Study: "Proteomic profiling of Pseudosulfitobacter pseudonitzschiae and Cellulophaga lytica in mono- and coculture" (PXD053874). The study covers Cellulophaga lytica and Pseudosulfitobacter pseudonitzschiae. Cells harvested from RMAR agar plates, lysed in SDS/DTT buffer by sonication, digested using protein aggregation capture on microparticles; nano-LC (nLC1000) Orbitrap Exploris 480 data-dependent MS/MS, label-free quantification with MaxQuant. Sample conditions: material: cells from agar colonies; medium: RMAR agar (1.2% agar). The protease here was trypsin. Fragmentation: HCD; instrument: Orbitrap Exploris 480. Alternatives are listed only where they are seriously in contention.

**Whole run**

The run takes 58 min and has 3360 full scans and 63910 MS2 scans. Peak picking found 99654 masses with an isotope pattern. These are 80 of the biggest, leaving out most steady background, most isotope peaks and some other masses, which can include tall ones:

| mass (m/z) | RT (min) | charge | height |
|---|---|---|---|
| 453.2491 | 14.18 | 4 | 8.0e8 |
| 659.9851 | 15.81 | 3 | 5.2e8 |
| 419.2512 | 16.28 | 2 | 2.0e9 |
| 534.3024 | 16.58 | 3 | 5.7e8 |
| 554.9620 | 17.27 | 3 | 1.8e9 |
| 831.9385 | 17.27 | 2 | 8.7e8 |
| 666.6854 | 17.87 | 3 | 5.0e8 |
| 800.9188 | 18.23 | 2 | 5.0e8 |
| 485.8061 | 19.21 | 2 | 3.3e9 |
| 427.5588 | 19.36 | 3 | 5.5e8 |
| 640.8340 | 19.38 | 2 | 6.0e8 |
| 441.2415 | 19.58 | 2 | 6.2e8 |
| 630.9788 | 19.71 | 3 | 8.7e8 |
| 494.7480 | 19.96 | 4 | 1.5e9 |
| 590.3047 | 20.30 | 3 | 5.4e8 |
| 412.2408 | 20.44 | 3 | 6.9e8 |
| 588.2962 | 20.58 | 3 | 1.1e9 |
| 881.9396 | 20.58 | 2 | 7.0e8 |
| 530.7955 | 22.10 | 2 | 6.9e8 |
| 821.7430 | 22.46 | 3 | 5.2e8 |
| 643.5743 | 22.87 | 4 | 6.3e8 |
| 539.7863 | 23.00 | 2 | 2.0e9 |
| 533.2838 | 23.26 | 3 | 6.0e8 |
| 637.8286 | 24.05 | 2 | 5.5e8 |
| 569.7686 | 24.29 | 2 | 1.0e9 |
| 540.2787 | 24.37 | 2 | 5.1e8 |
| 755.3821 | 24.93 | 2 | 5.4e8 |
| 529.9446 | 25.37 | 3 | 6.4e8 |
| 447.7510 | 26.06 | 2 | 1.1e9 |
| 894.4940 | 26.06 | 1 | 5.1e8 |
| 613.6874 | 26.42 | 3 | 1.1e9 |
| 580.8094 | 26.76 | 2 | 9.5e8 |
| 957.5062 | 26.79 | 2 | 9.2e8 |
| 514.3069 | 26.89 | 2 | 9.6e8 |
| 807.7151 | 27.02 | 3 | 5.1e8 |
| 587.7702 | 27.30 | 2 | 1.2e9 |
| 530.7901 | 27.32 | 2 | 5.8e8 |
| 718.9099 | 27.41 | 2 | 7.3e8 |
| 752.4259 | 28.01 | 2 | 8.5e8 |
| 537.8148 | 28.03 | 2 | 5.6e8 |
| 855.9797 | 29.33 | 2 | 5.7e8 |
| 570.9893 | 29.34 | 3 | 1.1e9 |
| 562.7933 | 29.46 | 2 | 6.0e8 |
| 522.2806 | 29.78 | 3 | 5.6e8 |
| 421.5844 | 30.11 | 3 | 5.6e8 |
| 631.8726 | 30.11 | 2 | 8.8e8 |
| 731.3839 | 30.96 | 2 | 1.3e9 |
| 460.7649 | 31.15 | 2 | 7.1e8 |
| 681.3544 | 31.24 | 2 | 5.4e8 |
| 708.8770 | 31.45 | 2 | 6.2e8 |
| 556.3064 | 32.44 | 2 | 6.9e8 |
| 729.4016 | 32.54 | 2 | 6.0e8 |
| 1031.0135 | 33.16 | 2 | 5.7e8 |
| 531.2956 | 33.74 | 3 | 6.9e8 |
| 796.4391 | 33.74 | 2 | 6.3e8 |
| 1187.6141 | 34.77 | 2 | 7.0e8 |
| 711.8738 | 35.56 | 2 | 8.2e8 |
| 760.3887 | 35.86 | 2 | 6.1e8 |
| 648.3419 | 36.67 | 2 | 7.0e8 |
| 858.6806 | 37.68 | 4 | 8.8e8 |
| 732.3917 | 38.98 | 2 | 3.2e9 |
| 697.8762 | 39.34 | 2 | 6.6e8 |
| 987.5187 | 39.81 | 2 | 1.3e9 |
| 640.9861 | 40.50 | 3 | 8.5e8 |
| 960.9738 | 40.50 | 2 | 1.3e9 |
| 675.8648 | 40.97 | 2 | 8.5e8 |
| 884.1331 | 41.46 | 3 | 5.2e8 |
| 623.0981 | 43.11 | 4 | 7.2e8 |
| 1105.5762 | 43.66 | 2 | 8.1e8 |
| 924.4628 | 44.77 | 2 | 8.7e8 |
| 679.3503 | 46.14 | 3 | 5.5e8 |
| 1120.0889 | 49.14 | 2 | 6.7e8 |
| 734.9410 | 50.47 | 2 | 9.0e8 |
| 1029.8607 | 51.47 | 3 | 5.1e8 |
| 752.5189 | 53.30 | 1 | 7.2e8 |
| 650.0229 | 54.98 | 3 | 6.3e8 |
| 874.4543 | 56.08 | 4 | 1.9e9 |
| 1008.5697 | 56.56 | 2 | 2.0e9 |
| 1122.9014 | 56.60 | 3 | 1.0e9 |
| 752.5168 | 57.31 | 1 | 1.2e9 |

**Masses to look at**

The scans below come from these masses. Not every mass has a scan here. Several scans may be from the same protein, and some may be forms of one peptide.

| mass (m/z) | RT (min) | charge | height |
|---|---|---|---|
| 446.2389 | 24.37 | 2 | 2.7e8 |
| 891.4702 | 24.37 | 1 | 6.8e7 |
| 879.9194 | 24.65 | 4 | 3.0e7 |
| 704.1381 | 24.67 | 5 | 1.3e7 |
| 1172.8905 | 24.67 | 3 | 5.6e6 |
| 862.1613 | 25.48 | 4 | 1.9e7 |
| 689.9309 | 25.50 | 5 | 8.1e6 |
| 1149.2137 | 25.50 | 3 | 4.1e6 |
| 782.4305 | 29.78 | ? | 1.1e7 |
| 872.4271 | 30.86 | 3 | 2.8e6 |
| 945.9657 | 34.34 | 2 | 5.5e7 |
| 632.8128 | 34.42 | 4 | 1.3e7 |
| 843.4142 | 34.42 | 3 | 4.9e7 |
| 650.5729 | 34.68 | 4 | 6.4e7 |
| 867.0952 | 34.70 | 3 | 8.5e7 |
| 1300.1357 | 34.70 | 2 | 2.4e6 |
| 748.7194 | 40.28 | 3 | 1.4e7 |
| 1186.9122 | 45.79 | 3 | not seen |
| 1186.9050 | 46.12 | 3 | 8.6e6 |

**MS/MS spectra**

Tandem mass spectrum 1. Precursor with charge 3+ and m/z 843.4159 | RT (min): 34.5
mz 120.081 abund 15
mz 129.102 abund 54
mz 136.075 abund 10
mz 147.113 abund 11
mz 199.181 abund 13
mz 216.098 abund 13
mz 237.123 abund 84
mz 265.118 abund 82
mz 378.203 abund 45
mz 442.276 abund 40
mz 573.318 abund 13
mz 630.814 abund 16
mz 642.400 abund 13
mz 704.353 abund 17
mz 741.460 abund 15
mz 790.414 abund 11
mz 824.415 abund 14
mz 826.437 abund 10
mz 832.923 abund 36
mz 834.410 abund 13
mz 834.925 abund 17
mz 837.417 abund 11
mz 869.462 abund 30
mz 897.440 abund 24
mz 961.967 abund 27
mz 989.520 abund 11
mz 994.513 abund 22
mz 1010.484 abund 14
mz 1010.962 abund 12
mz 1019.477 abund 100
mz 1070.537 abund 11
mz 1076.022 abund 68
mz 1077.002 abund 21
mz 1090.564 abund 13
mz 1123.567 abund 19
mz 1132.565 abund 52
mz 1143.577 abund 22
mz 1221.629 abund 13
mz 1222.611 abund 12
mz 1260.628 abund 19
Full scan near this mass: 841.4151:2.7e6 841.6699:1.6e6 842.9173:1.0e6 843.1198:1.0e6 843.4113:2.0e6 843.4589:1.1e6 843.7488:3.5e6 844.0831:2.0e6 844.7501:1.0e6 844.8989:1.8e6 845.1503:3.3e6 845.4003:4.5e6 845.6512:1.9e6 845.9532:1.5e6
Interpreted peaks:
- 120.081: Imm-F
- 136.075: Imm-Y
- 237.123: a(2)
- 265.118: b(2)
- 378.203: b(3)
- 442.276: y(4)
- 573.318: y(5)
- 630.814: y(11) 2+
- 704.353: y(12) 2+
- 824.415: y(7)
- 832.923: y(15) 2+
- 837.417: parent-H2O 3+
- 897.440: y(16) 2+
- 961.967: y(17) 2+
- 994.513: y(9)
- 1010.484: y(18)-H2O 2+
- 1010.962: y(18)-NH3 2+
- 1019.477: y(18) 2+
- 1076.022: y(19) 2+
- 1123.567: y(10)
- 1132.565: y(20) 2+
- 1260.628: y(11)
Best hit: TYLIDEEGTVFHEGINHMPLGR - near certain

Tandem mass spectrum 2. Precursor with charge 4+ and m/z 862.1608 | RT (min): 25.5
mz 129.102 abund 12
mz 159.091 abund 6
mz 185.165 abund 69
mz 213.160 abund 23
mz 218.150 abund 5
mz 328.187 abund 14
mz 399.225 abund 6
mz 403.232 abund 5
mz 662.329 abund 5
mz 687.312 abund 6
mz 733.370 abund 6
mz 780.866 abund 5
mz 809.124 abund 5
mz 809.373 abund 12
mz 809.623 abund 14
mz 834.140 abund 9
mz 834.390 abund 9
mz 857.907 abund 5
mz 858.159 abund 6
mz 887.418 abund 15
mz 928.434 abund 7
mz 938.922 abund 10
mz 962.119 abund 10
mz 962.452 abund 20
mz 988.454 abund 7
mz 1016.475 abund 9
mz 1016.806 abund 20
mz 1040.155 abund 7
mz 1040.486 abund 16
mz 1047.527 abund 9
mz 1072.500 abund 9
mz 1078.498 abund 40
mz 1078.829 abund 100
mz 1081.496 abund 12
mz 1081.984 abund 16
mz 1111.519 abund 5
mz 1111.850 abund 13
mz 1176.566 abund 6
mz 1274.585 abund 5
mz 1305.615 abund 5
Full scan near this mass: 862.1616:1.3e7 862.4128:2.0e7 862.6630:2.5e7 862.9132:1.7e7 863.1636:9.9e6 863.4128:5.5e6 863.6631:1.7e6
Interpreted peaks:
- 129.102: y(1)-H2O
- 159.091: Imm-W
- 185.165: a(2)
- 213.160: b(2)
- 218.150: y(2)
- 328.187: b(3)
- 399.225: b(4)
- 403.232: y(4)
- 662.329: y(6)
- 733.370: y(7)
- 809.124: y(29) 4+
- 809.373: y(29) 4+ iso1
- 809.623: y(29) 4+ iso2
- 857.907: parent-NH3 4+
- 858.159: parent-NH3 4+ iso1
- 887.418: y(16) 2+
- 928.434: y(25) 3+
- 938.922: y(17) 2+
- 962.119: y(26) 3+
- 962.452: y(26) 3+ iso1
- 988.454: y(18) 2+
- 1016.475: y(27) 3+
- 1016.806: y(27) 3+ iso1
- 1040.155: y(28) 3+
- 1040.486: y(28) 3+ iso1
- 1047.527: y(10)
- 1078.498: y(29) 3+
- 1078.829: y(29) 3+ iso1
- 1081.496: y(20) 2+
- 1111.519: y(30) 3+
- 1111.850: y(30) 3+ iso1
- 1176.566: y(11)
- 1305.615: y(12)
Best hit: LVDAYTHVQEKGEVCPANWEEGKEAMQANAK - very likely

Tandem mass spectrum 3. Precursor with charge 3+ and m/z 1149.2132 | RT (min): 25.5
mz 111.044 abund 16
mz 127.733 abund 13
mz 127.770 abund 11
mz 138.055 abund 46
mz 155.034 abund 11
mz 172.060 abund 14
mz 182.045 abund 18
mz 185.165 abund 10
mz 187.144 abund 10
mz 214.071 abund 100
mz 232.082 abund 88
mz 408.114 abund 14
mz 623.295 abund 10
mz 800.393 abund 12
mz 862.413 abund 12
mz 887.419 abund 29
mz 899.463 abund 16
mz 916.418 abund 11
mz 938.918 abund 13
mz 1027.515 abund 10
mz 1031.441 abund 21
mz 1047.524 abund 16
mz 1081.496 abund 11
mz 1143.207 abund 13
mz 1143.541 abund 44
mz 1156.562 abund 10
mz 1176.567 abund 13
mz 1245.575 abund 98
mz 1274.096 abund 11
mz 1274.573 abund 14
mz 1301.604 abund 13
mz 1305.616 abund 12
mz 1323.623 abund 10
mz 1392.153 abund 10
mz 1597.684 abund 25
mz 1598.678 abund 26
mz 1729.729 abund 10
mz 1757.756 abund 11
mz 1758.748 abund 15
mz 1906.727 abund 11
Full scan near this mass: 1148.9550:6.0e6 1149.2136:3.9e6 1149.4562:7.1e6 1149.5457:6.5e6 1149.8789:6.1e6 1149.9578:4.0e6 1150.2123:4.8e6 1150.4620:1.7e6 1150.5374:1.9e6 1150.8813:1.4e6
The same neutral mass as scan 2, at another charge and at about the same time. The peaks in common include scan 2's y(10), y(11), y(12), y(16) 2+, y(17) 2+ and y(20) 2+.
Interpreted peaks:
- 185.165: a(2)
- 800.393: b(7)
- 862.413: y(8)
- 887.419: y(16) 2+
- 899.463: b(8)
- 938.918: y(17) 2+
- 1027.515: b(9)
- 1047.524: y(10)
- 1081.496: y(20) 2+
- 1143.207: parent-H2O 3+
- 1143.541: parent-NH3 3+
- 1156.562: b(10)
- 1176.567: y(11)
- 1274.096: y(23) 2+
- 1305.616: y(12)
- 1323.623: y(24) 2+
- 1392.153: y(25) 2+
Best hit: LVDAYTHVQEKGEVCPANWEEGKEAMQANAK - very likely

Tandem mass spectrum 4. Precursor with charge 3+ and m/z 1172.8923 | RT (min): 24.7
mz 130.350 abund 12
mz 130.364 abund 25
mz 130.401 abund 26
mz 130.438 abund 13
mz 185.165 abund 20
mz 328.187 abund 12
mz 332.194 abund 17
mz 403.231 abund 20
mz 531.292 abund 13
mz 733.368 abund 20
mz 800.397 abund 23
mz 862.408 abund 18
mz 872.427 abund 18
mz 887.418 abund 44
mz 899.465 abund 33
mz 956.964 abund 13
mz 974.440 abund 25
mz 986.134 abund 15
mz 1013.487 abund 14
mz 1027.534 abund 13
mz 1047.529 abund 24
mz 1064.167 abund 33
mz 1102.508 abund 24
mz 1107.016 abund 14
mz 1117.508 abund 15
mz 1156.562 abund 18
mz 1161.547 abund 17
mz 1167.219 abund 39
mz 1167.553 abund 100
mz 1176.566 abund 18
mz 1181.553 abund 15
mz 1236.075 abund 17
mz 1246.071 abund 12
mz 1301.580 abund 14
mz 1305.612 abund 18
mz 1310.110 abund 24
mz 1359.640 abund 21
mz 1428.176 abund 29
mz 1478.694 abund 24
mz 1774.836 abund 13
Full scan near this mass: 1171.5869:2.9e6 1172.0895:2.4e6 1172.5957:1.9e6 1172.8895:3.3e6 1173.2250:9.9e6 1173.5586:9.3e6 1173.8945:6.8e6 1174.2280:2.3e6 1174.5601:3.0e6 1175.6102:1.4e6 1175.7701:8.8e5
Relative to scan 3, the neutral mass is about 71.04 Da heavier. Recurring here: scan 3's b(8), b(9), b(10), y(8), y(10), y(11), y(12) and y(16) 2+. Shifted by that mass, divided by the ion's charge: that scan's y(17) 2+ to 974.440.
Interpreted peaks:
- 185.165: a(2)
- 328.187: b(3)
- 332.194: y(3)
- 403.231: y(4)
- 531.292: y(5)
- 733.368: y(7)
- 800.397: b(7)
- 862.408: y(8)
- 872.427: b(15) 2+
- 887.418: y(16) 2+
- 899.465: b(8)
- 974.440: y(17) 2+
- 1013.487: b(18) 2+
- 1027.534: b(9)
- 1047.529: y(10)
- 1156.562: b(10)
- 1167.219: parent-NH3 3+
- 1167.553: parent-NH3 3+ iso1
- 1176.566: y(11)
- 1305.612: y(12)
- 1428.176: b(25) 2+
Best hit: LVDAYTHVQEKGEVC[+71.0371]PANWEEGKEAMQANAK - very likely

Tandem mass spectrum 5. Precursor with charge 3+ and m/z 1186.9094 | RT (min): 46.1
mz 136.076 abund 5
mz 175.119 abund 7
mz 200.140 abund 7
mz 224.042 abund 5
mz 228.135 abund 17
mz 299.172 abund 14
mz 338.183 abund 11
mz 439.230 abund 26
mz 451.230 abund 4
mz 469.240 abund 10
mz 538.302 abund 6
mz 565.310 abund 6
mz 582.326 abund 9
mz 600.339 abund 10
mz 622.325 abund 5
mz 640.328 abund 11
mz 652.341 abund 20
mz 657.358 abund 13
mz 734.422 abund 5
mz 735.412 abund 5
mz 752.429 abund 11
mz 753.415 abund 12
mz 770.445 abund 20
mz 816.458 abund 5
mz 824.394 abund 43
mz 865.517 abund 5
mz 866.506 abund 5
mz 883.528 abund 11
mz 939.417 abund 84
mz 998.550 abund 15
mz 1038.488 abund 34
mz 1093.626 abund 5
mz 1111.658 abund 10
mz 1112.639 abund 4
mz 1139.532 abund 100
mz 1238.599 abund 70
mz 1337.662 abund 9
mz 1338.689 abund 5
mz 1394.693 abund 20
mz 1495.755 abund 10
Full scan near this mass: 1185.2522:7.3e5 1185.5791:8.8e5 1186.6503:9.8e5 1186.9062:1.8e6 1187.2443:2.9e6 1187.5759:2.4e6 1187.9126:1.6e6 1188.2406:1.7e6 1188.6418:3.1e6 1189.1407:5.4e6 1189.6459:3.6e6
Interpreted peaks:
- 136.076: Imm-Y
- 175.119: y(1)
- 200.140: a(2)
- 228.135: b(2)
- 299.172: b(3)
- 338.183: y(2)
- 439.230: y(3)
- 469.240: b(5)-H2O
- 538.302: y(4)
- 582.326: b(6)-H2O
- 600.339: b(6)
- 640.328: b(7)-NH3
- 652.341: y(5)
- 657.358: b(7)
- 752.429: b(8)-H2O
- 753.415: b(8)-NH3
- 770.445: b(8)
- 824.394: y(7)
- 865.517: b(9)-H2O
- 866.506: b(9)-NH3
- 883.528: b(9)
- 939.417: y(8)
- 998.550: b(10)
- 1038.488: y(9)
- 1093.626: b(11)-H2O
- 1139.532: y(10)
- 1238.599: y(11)
- 1337.662: y(12)
- 1394.693: y(13)
- 1495.755: y(14)
Best hit: NLASTLGILDISNETYNDETGVVTVDGDNVTYR - near certain

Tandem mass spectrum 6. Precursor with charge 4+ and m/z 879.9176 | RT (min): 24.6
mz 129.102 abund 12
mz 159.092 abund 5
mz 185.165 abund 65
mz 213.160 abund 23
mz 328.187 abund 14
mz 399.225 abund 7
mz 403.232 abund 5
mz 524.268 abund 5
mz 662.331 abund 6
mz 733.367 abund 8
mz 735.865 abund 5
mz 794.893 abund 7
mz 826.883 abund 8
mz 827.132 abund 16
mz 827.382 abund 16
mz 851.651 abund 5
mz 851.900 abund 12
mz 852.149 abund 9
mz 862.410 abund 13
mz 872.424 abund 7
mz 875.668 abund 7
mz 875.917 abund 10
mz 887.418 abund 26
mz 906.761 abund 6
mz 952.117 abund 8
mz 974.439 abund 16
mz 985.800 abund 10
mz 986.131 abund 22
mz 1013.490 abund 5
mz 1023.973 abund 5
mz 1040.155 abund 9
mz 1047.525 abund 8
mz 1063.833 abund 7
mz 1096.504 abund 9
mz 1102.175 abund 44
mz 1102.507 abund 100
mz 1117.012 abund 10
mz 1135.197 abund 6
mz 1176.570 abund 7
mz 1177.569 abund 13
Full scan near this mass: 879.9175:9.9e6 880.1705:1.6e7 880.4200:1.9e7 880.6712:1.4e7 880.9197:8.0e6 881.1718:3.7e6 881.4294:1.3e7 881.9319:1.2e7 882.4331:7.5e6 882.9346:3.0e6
Same neutral mass as scan 4, at another charge and at about the same time. Recurring here: scan 4's b(18) 2+, y(4), y(7), y(8), y(10), y(11), y(16) 2+ and y(17) 2+.
Interpreted peaks:
- 129.102: y(1)-H2O
- 159.092: Imm-W
- 185.165: a(2)
- 213.160: b(2)
- 328.187: b(3)
- 399.225: b(4)
- 403.232: y(4)
- 524.268: y(10) 2+
- 662.331: y(6)
- 733.367: y(7)
- 735.865: b(13) 2+
- 826.883: y(29) 4+
- 827.132: y(29) 4+ iso1
- 827.382: y(29) 4+ iso2
- 851.651: y(30) 4+
- 851.900: y(30) 4+ iso1
- 852.149: y(30) 4+ iso2
- 862.410: y(8)
- 872.424: b(15) 2+
- 875.668: parent-NH3 4+
- 875.917: parent-NH3 4+ iso1
- 887.418: y(16) 2+
- 952.117: y(25) 3+
- 974.439: y(17) 2+
- 985.800: y(26) 3+
- 986.131: y(26) 3+ iso1
- 1013.490: b(18) 2+
- 1023.973: y(18) 2+
- 1040.155: y(27) 3+
- 1047.525: y(10)
- 1063.833: y(28) 3+
- 1102.175: y(29) 3+
- 1102.507: y(29) 3+ iso1
- 1117.012: y(20) 2+
- 1135.197: y(30) 3+
- 1176.570: y(11)
Best hit: LVDAYTHVQEKGEVC[+71.0371]PANWEEGKEAMQANAK - very likely

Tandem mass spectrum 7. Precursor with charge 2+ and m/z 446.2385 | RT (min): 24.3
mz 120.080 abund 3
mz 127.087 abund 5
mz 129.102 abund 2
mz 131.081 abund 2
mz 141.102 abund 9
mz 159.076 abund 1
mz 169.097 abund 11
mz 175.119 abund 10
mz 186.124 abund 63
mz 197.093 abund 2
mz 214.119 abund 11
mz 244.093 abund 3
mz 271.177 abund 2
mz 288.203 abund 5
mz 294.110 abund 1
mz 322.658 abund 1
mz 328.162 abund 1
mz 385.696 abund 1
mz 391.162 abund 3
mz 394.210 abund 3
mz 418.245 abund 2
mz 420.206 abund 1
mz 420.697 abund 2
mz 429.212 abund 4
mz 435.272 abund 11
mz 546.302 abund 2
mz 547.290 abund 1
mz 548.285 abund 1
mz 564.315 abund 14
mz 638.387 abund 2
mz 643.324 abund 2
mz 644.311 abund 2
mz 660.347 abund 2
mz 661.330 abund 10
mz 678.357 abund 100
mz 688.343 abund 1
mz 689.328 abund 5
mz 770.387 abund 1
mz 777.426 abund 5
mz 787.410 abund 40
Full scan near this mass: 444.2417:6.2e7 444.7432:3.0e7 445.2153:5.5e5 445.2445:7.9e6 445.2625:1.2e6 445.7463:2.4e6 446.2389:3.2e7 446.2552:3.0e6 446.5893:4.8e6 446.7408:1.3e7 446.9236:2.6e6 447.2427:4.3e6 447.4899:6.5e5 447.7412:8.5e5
Interpreted peaks:
- 120.080: Imm-F
- 175.119: y(1)
- 186.124: a(2)
- 197.093: b(2)-NH3
- 214.119: b(2)
- 244.093: internal-NE
- 271.177: y(2)-NH3
- 288.203: y(2)
- 328.162: b(3)
- 391.162: internal-NEF
- 418.245: y(3)-NH3
- 435.272: y(3)
- 546.302: y(4)-H2O
- 547.290: y(4)-NH3
- 564.315: y(4)
- 660.347: y(5)-H2O
- 661.330: y(5)-NH3
- 678.357: y(5)
- 777.426: y(6)
Best hit: NVNEFLR - near certain

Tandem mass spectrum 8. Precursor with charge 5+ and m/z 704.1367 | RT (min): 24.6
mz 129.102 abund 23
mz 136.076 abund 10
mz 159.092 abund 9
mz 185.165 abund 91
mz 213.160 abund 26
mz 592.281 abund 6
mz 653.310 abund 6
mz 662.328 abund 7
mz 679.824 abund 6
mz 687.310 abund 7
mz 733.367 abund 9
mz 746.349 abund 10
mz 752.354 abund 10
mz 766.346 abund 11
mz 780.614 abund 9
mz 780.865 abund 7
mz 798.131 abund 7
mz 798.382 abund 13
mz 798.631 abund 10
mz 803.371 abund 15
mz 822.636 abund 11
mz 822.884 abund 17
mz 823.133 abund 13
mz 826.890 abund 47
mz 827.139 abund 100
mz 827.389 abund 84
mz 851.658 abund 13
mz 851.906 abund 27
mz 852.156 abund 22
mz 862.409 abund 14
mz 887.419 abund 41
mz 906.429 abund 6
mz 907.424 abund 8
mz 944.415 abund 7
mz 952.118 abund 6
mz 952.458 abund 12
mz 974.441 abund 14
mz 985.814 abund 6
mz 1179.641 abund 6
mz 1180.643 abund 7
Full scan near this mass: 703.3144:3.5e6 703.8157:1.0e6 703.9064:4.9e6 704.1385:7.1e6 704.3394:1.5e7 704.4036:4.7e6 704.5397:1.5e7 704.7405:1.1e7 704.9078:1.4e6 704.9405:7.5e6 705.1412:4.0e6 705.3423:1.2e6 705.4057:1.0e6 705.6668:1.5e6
The same neutral mass as scan 6, at another charge and at about the same time. Shared peaks include that scan's b(2), y(6), y(7), y(8), y(16) 2+, y(17) 2+ and y(25) 3+.
Interpreted peaks:
- 129.102: y(1)-H2O
- 136.076: Imm-Y
- 159.092: Imm-W
- 185.165: a(2)
- 213.160: b(2)
- 653.310: y(12) 2+
- 662.328: y(6)
- 733.367: y(7)
- 746.349: y(13) 2+
- 803.371: y(14) 2+
- 862.409: y(8)
- 887.419: y(16) 2+
- 906.429: y(24) 3+
- 952.118: y(25) 3+
- 952.458: b(25) 3+
- 974.441: y(17) 2+
Best hit: LVDAYTHVQEKGEVC[+71.0371]PANWEEGKEAMQANAK - very likely

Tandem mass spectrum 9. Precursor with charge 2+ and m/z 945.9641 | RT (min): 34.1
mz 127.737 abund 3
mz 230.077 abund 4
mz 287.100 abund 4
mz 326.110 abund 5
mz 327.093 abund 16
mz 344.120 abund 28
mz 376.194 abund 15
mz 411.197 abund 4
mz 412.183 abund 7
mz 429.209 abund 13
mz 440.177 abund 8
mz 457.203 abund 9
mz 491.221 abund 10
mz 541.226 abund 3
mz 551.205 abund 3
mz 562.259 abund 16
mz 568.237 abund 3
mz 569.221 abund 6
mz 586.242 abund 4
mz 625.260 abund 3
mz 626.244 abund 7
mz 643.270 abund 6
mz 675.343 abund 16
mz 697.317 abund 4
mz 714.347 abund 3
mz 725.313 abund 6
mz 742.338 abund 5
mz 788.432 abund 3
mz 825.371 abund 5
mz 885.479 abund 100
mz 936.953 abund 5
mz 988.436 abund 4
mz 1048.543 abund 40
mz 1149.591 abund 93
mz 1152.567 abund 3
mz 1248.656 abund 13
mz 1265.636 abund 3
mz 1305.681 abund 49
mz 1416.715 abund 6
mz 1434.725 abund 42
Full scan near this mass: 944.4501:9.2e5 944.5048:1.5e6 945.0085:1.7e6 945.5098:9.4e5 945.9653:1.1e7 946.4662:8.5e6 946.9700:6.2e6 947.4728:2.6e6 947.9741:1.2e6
Interpreted peaks:
- 230.077: b(2)
- 287.100: b(3)
- 326.110: b(4)-H2O
- 327.093: b(4)-NH3
- 344.120: b(4)
- 376.194: y(3)
- 429.209: a(5)
- 440.177: b(5)-NH3
- 457.203: b(5)
- 491.221: y(4)
- 562.259: y(5)
- 568.237: b(6)-H2O
- 569.221: b(6)-NH3
- 586.242: b(6)
- 625.260: b(7)-H2O
- 626.244: b(7)-NH3
- 643.270: b(7)
- 675.343: y(6)
- 714.347: a(8)
- 725.313: b(8)-NH3
- 742.338: b(8)
- 788.432: y(7)
- 825.371: b(9)-H2O
- 885.479: y(8)
- 936.953: parent-H2O 2+
- 988.436: b(10)-H2O
- 1048.543: y(9)
- 1149.591: y(10)
- 1248.656: y(11)
- 1305.681: y(12)
- 1416.715: y(13)-H2O
- 1434.725: y(13)
Best hit: DNGGIEGVTYPILADSNR - near certain

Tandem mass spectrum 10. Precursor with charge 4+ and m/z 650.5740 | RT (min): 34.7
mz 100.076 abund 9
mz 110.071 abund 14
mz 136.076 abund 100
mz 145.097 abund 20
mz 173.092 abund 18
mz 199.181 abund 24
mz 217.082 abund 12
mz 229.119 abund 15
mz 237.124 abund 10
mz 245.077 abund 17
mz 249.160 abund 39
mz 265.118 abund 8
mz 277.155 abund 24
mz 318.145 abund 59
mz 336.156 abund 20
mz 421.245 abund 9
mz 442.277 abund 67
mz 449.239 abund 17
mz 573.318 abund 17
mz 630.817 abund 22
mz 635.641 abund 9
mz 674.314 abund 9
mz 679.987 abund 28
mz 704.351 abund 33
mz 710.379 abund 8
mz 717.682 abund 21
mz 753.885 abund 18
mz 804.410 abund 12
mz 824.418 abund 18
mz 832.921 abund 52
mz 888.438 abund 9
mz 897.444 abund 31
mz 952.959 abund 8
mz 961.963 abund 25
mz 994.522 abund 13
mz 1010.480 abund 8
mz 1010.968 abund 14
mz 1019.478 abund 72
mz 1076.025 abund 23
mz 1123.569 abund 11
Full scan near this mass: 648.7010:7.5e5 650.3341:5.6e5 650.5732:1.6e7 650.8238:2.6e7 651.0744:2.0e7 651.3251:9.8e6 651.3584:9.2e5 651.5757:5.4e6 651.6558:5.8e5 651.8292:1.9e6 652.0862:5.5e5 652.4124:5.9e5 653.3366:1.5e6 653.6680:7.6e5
Compared with scan 1, the neutral mass is about 71.04 Da heavier. Recurring here: that scan's y(10), y(11) 2+, y(12) 2+, y(15) 2+, y(16) 2+, y(17) 2+, y(18) 2+ and y(19) 2+. Moved by the same mass: scan 1's b(2) to 336.156 (b(3) here), b(3) to 449.239 (b(4) here).
Interpreted peaks:
- 110.071: Imm-H
- 136.076: Imm-Y
- 145.097: a(2)
- 173.092: b(2)
- 217.082: internal-DE-CO
- 229.119: internal-ID
- 237.124: internal-TY-CO
- 245.077: internal-DE
- 249.160: internal-YL-CO
- 265.118: internal-TY
- 277.155: internal-YL
- 318.145: b(3)-H2O
- 336.156: b(3)
- 421.245: a(4)
- 442.277: y(4)
- 449.239: b(4)
- 573.318: y(5)
- 630.817: y(11) 2+
- 679.987: y(18) 3+
- 704.351: y(12) 2+
- 710.379: y(6)
- 717.682: y(19) 3+
- 753.885: y(13) 2+
- 804.410: y(14) 2+
- 824.418: y(7)
- 832.921: y(15) 2+
- 897.444: y(16) 2+
- 952.959: y(17)-H2O 2+
- 961.963: y(17) 2+
- 994.522: y(9)
- 1010.480: y(18)-H2O 2+
- 1010.968: y(18)-NH3 2+
- 1019.478: y(18) 2+
- 1076.025: y(19) 2+
- 1123.569: y(10)
Best hit: ATYLIDEEGTVFHEGINHMPLGR - near certain

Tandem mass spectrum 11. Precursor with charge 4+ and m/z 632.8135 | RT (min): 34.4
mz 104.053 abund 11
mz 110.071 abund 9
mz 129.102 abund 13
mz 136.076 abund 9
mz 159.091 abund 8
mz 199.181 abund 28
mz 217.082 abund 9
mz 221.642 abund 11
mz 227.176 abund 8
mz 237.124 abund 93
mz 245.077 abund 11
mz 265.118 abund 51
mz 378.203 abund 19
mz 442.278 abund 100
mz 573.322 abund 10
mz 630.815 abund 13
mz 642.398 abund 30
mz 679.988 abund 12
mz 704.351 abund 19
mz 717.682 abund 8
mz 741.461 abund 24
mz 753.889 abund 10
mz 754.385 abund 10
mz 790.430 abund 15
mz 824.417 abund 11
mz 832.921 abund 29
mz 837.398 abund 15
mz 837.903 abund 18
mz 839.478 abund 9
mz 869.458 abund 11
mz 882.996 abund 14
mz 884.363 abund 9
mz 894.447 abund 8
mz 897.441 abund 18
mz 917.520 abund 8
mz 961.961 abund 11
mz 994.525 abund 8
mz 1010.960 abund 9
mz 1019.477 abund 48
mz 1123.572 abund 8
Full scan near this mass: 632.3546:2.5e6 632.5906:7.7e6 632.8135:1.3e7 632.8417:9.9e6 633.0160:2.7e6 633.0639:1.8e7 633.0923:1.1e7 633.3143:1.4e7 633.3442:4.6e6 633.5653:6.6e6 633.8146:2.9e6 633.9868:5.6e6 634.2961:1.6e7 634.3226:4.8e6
The same neutral mass as scan 1, in a different charge state and at about the same time. Shared peaks include that scan's y(9), y(10), y(11) 2+, y(12) 2+, y(15) 2+, y(16) 2+, y(17) 2+ and y(18) 2+.
Interpreted peaks:
- 104.053: Imm-M
- 110.071: Imm-H
- 136.076: Imm-Y
- 199.181: internal-LI-CO
- 217.082: internal-DE-CO
- 221.642: y(4) 2+
- 227.176: internal-LI
- 237.124: a(2)
- 245.077: internal-DE
- 265.118: b(2)
- 378.203: b(3)
- 442.278: y(4)
- 573.322: y(5)
- 630.815: y(11) 2+
- 679.988: y(18) 3+
- 704.351: y(12) 2+
- 717.682: y(19) 3+
- 753.889: y(13) 2+
- 754.385: y(13) 2+ iso1
- 824.417: y(7)
- 832.921: y(15) 2+
- 897.441: y(16) 2+
- 961.961: y(17) 2+
- 994.525: y(9)
- 1010.960: y(18)-NH3 2+
- 1019.477: y(18) 2+
- 1123.572: y(10)
Best hit: TYLIDEEGTVFHEGINHMPLGR - near certain

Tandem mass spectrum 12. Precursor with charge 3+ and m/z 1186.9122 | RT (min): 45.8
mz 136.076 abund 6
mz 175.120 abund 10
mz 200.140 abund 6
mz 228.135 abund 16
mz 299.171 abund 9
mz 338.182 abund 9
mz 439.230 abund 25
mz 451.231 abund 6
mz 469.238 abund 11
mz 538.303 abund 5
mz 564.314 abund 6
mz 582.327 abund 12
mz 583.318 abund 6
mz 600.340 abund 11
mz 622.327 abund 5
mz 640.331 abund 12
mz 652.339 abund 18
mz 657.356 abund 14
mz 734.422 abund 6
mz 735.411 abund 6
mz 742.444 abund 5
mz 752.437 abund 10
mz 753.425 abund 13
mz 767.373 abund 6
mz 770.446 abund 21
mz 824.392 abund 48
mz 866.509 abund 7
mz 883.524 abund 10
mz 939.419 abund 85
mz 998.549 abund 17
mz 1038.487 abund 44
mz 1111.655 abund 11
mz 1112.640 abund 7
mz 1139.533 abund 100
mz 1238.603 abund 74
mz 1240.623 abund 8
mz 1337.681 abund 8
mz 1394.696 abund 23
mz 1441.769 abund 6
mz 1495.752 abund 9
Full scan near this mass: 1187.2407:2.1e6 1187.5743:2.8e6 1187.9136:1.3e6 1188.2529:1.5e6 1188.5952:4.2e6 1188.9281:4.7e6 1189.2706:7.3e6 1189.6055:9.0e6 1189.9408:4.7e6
Same precursor as scan 5 and at about the same time. The peaks in common include that scan's y(7), y(8), y(9), y(10), y(11), y(12), y(13) and y(14).
Interpreted peaks:
- 136.076: Imm-Y
- 175.120: y(1)
- 200.140: a(2)
- 228.135: b(2)
- 299.171: b(3)
- 338.182: y(2)
- 439.230: y(3)
- 469.238: b(5)-H2O
- 538.303: y(4)
- 582.327: b(6)-H2O
- 583.318: b(6)-NH3
- 600.340: b(6)
- 640.331: b(7)-NH3
- 652.339: y(5)
- 657.356: b(7)
- 742.444: a(8)
- 752.437: b(8)-H2O
- 753.425: b(8)-NH3
- 767.373: y(6)
- 770.446: b(8)
- 824.392: y(7)
- 866.509: b(9)-NH3
- 883.524: b(9)
- 939.419: y(8)
- 998.549: b(10)
- 1038.487: y(9)
- 1111.655: b(11)
- 1139.533: y(10)
- 1238.603: y(11)
- 1337.681: y(12)
- 1394.696: y(13)
- 1441.769: b(14)
- 1495.752: y(14)
Best hit: NLASTLGILDISNETYNDETGVVTVDGDNVTYR - near certain

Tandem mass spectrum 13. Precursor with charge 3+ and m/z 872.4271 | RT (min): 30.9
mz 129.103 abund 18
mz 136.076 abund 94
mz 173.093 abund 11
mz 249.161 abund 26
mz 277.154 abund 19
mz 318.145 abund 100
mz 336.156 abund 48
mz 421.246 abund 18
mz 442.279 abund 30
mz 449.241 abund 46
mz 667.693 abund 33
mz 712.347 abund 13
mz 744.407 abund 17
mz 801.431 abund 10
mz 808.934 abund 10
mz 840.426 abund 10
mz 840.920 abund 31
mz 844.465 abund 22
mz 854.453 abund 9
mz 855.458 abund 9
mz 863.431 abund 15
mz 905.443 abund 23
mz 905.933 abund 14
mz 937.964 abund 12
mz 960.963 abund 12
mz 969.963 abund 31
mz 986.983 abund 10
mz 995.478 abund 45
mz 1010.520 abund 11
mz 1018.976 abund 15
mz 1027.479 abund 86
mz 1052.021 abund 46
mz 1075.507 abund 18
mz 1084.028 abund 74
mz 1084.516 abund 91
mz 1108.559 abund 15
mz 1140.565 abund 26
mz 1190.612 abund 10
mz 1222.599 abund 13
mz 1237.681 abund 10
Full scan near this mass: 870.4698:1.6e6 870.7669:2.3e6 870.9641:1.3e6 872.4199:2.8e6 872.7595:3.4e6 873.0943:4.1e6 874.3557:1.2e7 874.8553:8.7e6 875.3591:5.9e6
Relative to scan 10, this peptide measures about 15.99 Da heavier. Shared peaks include scan 10's b(2), b(3), b(4) and y(4). Moved by the same mass, divided by the ion's charge: that scan's y(7) to 840.426, y(9) to 1010.520, y(12) 2+ to 712.347, y(15) 2+ to 840.920, y(16) 2+ to 905.443.
Interpreted peaks:
- 136.076: Imm-Y
- 173.093: b(2)
- 249.161: internal-YL-CO
- 277.154: internal-YL
- 318.145: b(3)-H2O
- 336.156: b(3)
- 421.246: a(4)
- 442.279: y(4)
- 449.241: b(4)
- 712.347: y(12) 2+
- 840.426: y(7)
- 840.920: y(15) 2+
- 905.443: y(16) 2+
- 937.964: y(17)-CH4SO 2+
- 960.963: y(17)-H2O 2+
- 969.963: y(17) 2+
- 995.478: y(18)-CH4SO 2+
- 1010.520: y(9)
- 1027.479: y(18) 2+
- 1052.021: y(19)-CH4SO 2+
- 1075.507: b(10)-H2O
- 1084.028: y(19) 2+
- 1108.559: y(20)-CH4SO 2+
- 1140.565: y(20) 2+
Best hit: ATYLIDEEGTVFHEGINHM[Oxidation]PLGR - near certain

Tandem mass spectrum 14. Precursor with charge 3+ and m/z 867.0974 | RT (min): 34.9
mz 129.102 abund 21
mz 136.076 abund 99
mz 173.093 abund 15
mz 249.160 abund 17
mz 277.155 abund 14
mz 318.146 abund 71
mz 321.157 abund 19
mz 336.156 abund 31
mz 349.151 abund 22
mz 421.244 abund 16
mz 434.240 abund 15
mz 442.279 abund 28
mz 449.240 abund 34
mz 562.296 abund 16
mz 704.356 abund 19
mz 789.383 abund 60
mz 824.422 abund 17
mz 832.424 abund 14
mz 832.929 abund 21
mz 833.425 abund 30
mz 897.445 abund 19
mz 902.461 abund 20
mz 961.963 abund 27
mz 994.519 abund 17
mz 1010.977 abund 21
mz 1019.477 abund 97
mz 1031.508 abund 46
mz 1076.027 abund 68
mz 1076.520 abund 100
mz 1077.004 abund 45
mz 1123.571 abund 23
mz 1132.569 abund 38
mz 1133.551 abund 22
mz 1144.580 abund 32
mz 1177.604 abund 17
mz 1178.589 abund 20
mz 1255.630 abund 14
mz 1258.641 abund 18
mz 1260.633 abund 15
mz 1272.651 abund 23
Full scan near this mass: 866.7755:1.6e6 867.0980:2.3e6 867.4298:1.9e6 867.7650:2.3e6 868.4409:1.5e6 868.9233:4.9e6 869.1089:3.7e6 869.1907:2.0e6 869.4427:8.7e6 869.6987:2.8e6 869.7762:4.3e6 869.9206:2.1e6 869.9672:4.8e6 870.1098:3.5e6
The same neutral mass as scan 10, in a different charge state and at about the same time. Shared peaks include that scan's y(9), y(10), y(12) 2+, y(15) 2+, y(16) 2+, y(17) 2+, y(18) 2+ and y(19) 2+.
Interpreted peaks:
- 136.076: Imm-Y
- 173.093: b(2)
- 249.160: internal-YL-CO
- 277.155: internal-YL
- 318.146: b(3)-H2O
- 336.156: b(3)
- 421.244: a(4)
- 442.279: y(4)
- 449.240: b(4)
- 562.296: y(10) 2+
- 704.356: y(12) 2+
- 824.422: y(7)
- 832.929: y(15) 2+
- 833.425: y(15) 2+ iso1
- 897.445: y(16) 2+
- 961.963: y(17) 2+
- 994.519: y(9)
- 1010.977: y(18)-NH3 2+
- 1019.477: y(18) 2+
- 1076.027: y(19) 2+
- 1076.520: y(19) 2+ iso1
- 1123.571: y(10)
- 1132.569: y(20) 2+
- 1255.630: y(22)-H2O 2+
- 1260.633: y(11)
Best hit: ATYLIDEEGTVFHEGINHMPLGR - near certain

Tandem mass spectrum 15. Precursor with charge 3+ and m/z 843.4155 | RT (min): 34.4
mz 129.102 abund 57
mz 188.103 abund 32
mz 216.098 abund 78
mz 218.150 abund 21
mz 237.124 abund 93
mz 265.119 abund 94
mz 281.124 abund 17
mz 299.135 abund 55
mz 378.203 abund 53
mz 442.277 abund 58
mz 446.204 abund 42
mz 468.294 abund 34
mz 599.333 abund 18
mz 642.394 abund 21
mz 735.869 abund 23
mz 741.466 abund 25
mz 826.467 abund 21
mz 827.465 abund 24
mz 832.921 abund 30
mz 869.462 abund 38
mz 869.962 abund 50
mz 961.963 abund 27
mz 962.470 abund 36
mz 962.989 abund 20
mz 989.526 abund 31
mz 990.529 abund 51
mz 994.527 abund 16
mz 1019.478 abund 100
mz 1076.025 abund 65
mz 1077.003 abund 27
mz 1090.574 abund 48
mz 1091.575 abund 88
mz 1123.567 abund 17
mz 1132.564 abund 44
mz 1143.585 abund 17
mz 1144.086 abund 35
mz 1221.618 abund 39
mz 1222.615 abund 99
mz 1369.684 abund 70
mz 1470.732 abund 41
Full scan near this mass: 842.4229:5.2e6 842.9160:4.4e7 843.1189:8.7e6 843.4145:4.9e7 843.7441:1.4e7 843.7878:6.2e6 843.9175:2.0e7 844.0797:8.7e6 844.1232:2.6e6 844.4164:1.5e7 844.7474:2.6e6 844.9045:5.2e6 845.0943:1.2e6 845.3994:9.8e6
Same neutral mass as scan 11, at another charge and at about the same time. Recurring here: that scan's b(2), b(3), y(4), y(9), y(10), y(15) 2+, y(17) 2+ and y(18) 2+.
Interpreted peaks:
- 237.124: a(2)
- 265.119: b(2)
- 378.203: b(3)
- 442.277: y(4)
- 832.921: y(15) 2+
- 961.963: y(17) 2+
- 962.470: y(17) 2+ iso1
- 994.527: y(9)
- 1019.478: y(18) 2+
- 1076.025: y(19) 2+
- 1123.567: y(10)
- 1132.564: y(20) 2+
Best hit: TYLIDEEGTVFHEGINHMPLGR - very likely

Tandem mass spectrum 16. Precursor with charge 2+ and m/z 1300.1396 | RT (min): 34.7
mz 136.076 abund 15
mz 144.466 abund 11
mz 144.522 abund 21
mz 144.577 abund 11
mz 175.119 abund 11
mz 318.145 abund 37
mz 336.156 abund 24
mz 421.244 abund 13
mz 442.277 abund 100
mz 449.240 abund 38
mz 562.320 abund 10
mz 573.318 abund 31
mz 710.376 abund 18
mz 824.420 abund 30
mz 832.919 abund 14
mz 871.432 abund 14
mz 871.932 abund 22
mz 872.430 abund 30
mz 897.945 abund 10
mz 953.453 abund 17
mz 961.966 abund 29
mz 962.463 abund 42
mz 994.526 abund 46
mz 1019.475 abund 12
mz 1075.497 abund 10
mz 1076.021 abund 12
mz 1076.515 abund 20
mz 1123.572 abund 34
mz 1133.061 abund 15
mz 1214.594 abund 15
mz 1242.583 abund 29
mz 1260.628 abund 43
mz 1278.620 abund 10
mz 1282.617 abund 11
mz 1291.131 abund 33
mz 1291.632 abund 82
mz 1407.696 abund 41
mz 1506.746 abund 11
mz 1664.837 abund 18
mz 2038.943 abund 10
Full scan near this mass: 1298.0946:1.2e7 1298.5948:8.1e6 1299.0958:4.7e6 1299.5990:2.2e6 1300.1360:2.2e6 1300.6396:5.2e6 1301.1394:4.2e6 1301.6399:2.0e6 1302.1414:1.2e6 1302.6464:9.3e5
The same neutral mass as scan 10, in a different charge state and at about the same time. Recurring here: scan 10's y(6), y(7), y(9), y(10), y(15) 2+, y(17) 2+, y(18) 2+ and y(19) 2+.
Interpreted peaks:
- 136.076: Imm-Y
- 175.119: y(1)
- 318.145: b(3)-H2O
- 336.156: b(3)
- 421.244: a(4)
- 442.277: y(4)
- 449.240: b(4)
- 562.320: b(5)
- 573.318: y(5)
- 710.376: y(6)
- 824.420: y(7)
- 832.919: y(15) 2+
- 953.453: y(17)-NH3 2+
- 961.966: y(17) 2+
- 962.463: y(17) 2+ iso1
- 994.526: y(9)
- 1019.475: y(18) 2+
- 1075.497: b(10)-H2O
- 1076.021: y(19) 2+
- 1076.515: y(19) 2+ iso1
- 1123.572: y(10)
- 1260.628: y(11)
- 1291.131: parent-H2O 2+
- 1291.632: parent-NH3 2+
- 1407.696: y(12)
- 1664.837: y(15)
Best hit: ATYLIDEEGTVFHEGINHMPLGR - near certain

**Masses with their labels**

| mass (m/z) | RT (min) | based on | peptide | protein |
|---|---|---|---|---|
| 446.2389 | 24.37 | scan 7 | NVNEFLR | Thioredoxin peroxidase (F0RCW2) |
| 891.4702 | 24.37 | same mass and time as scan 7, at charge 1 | NVNEFLR | Thioredoxin peroxidase (F0RCW2) |
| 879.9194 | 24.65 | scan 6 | LVDAYTHVQEKGEVC[+71.0371]PANWEEGKEAMQANAK | Thioredoxin peroxidase (F0RCW2) |
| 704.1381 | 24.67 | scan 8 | LVDAYTHVQEKGEVC[+71.0371]PANWEEGKEAMQANAK | Thioredoxin peroxidase (F0RCW2) |
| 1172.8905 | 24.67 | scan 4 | LVDAYTHVQEKGEVC[+71.0371]PANWEEGKEAMQANAK | Thioredoxin peroxidase (F0RCW2) |
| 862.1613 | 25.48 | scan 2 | LVDAYTHVQEKGEVCPANWEEGKEAMQANAK | Thioredoxin peroxidase (F0RCW2) |
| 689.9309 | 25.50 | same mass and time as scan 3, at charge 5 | LVDAYTHVQEKGEVCPANWEEGKEAMQANAK | Thioredoxin peroxidase (F0RCW2) |
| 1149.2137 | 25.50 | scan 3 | LVDAYTHVQEKGEVCPANWEEGKEAMQANAK | Thioredoxin peroxidase (F0RCW2) |
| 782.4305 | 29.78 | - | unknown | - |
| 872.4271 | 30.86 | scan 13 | ATYLIDEEGTVFHEGINHM[Oxidation]PLGR | Thioredoxin peroxidase (F0RCW2) |
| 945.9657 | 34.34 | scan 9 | DNGGIEGVTYPILADSNR | Thioredoxin peroxidase (F0RCW2) |
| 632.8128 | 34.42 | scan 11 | TYLIDEEGTVFHEGINHMPLGR | Thioredoxin peroxidase (F0RCW2) |
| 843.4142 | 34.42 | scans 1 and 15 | TYLIDEEGTVFHEGINHMPLGR | Thioredoxin peroxidase (F0RCW2) |
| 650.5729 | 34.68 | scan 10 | ATYLIDEEGTVFHEGINHMPLGR | Thioredoxin peroxidase (F0RCW2) |
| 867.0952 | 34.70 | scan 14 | ATYLIDEEGTVFHEGINHMPLGR | Thioredoxin peroxidase (F0RCW2) |
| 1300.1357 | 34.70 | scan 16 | ATYLIDEEGTVFHEGINHMPLGR | Thioredoxin peroxidase (F0RCW2) |
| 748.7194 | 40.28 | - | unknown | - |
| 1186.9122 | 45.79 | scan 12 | NLASTLGILDISNETYNDETGVVTVDGDNVTYR | Thioredoxin peroxidase (F0RCW2) |
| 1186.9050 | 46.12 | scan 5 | NLASTLGILDISNETYNDETGVVTVDGDNVTYR | Thioredoxin peroxidase (F0RCW2) |

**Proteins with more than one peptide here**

- Scans 1, 2, 3, 4, 5, 6, 7, 8, 9, 10, 11, 12, 13, 14, 15 and 16: 6 peptides of Thioredoxin peroxidase (Celly_3027, F0RCW2). These scans cover residues 92-203 of its 214 residues.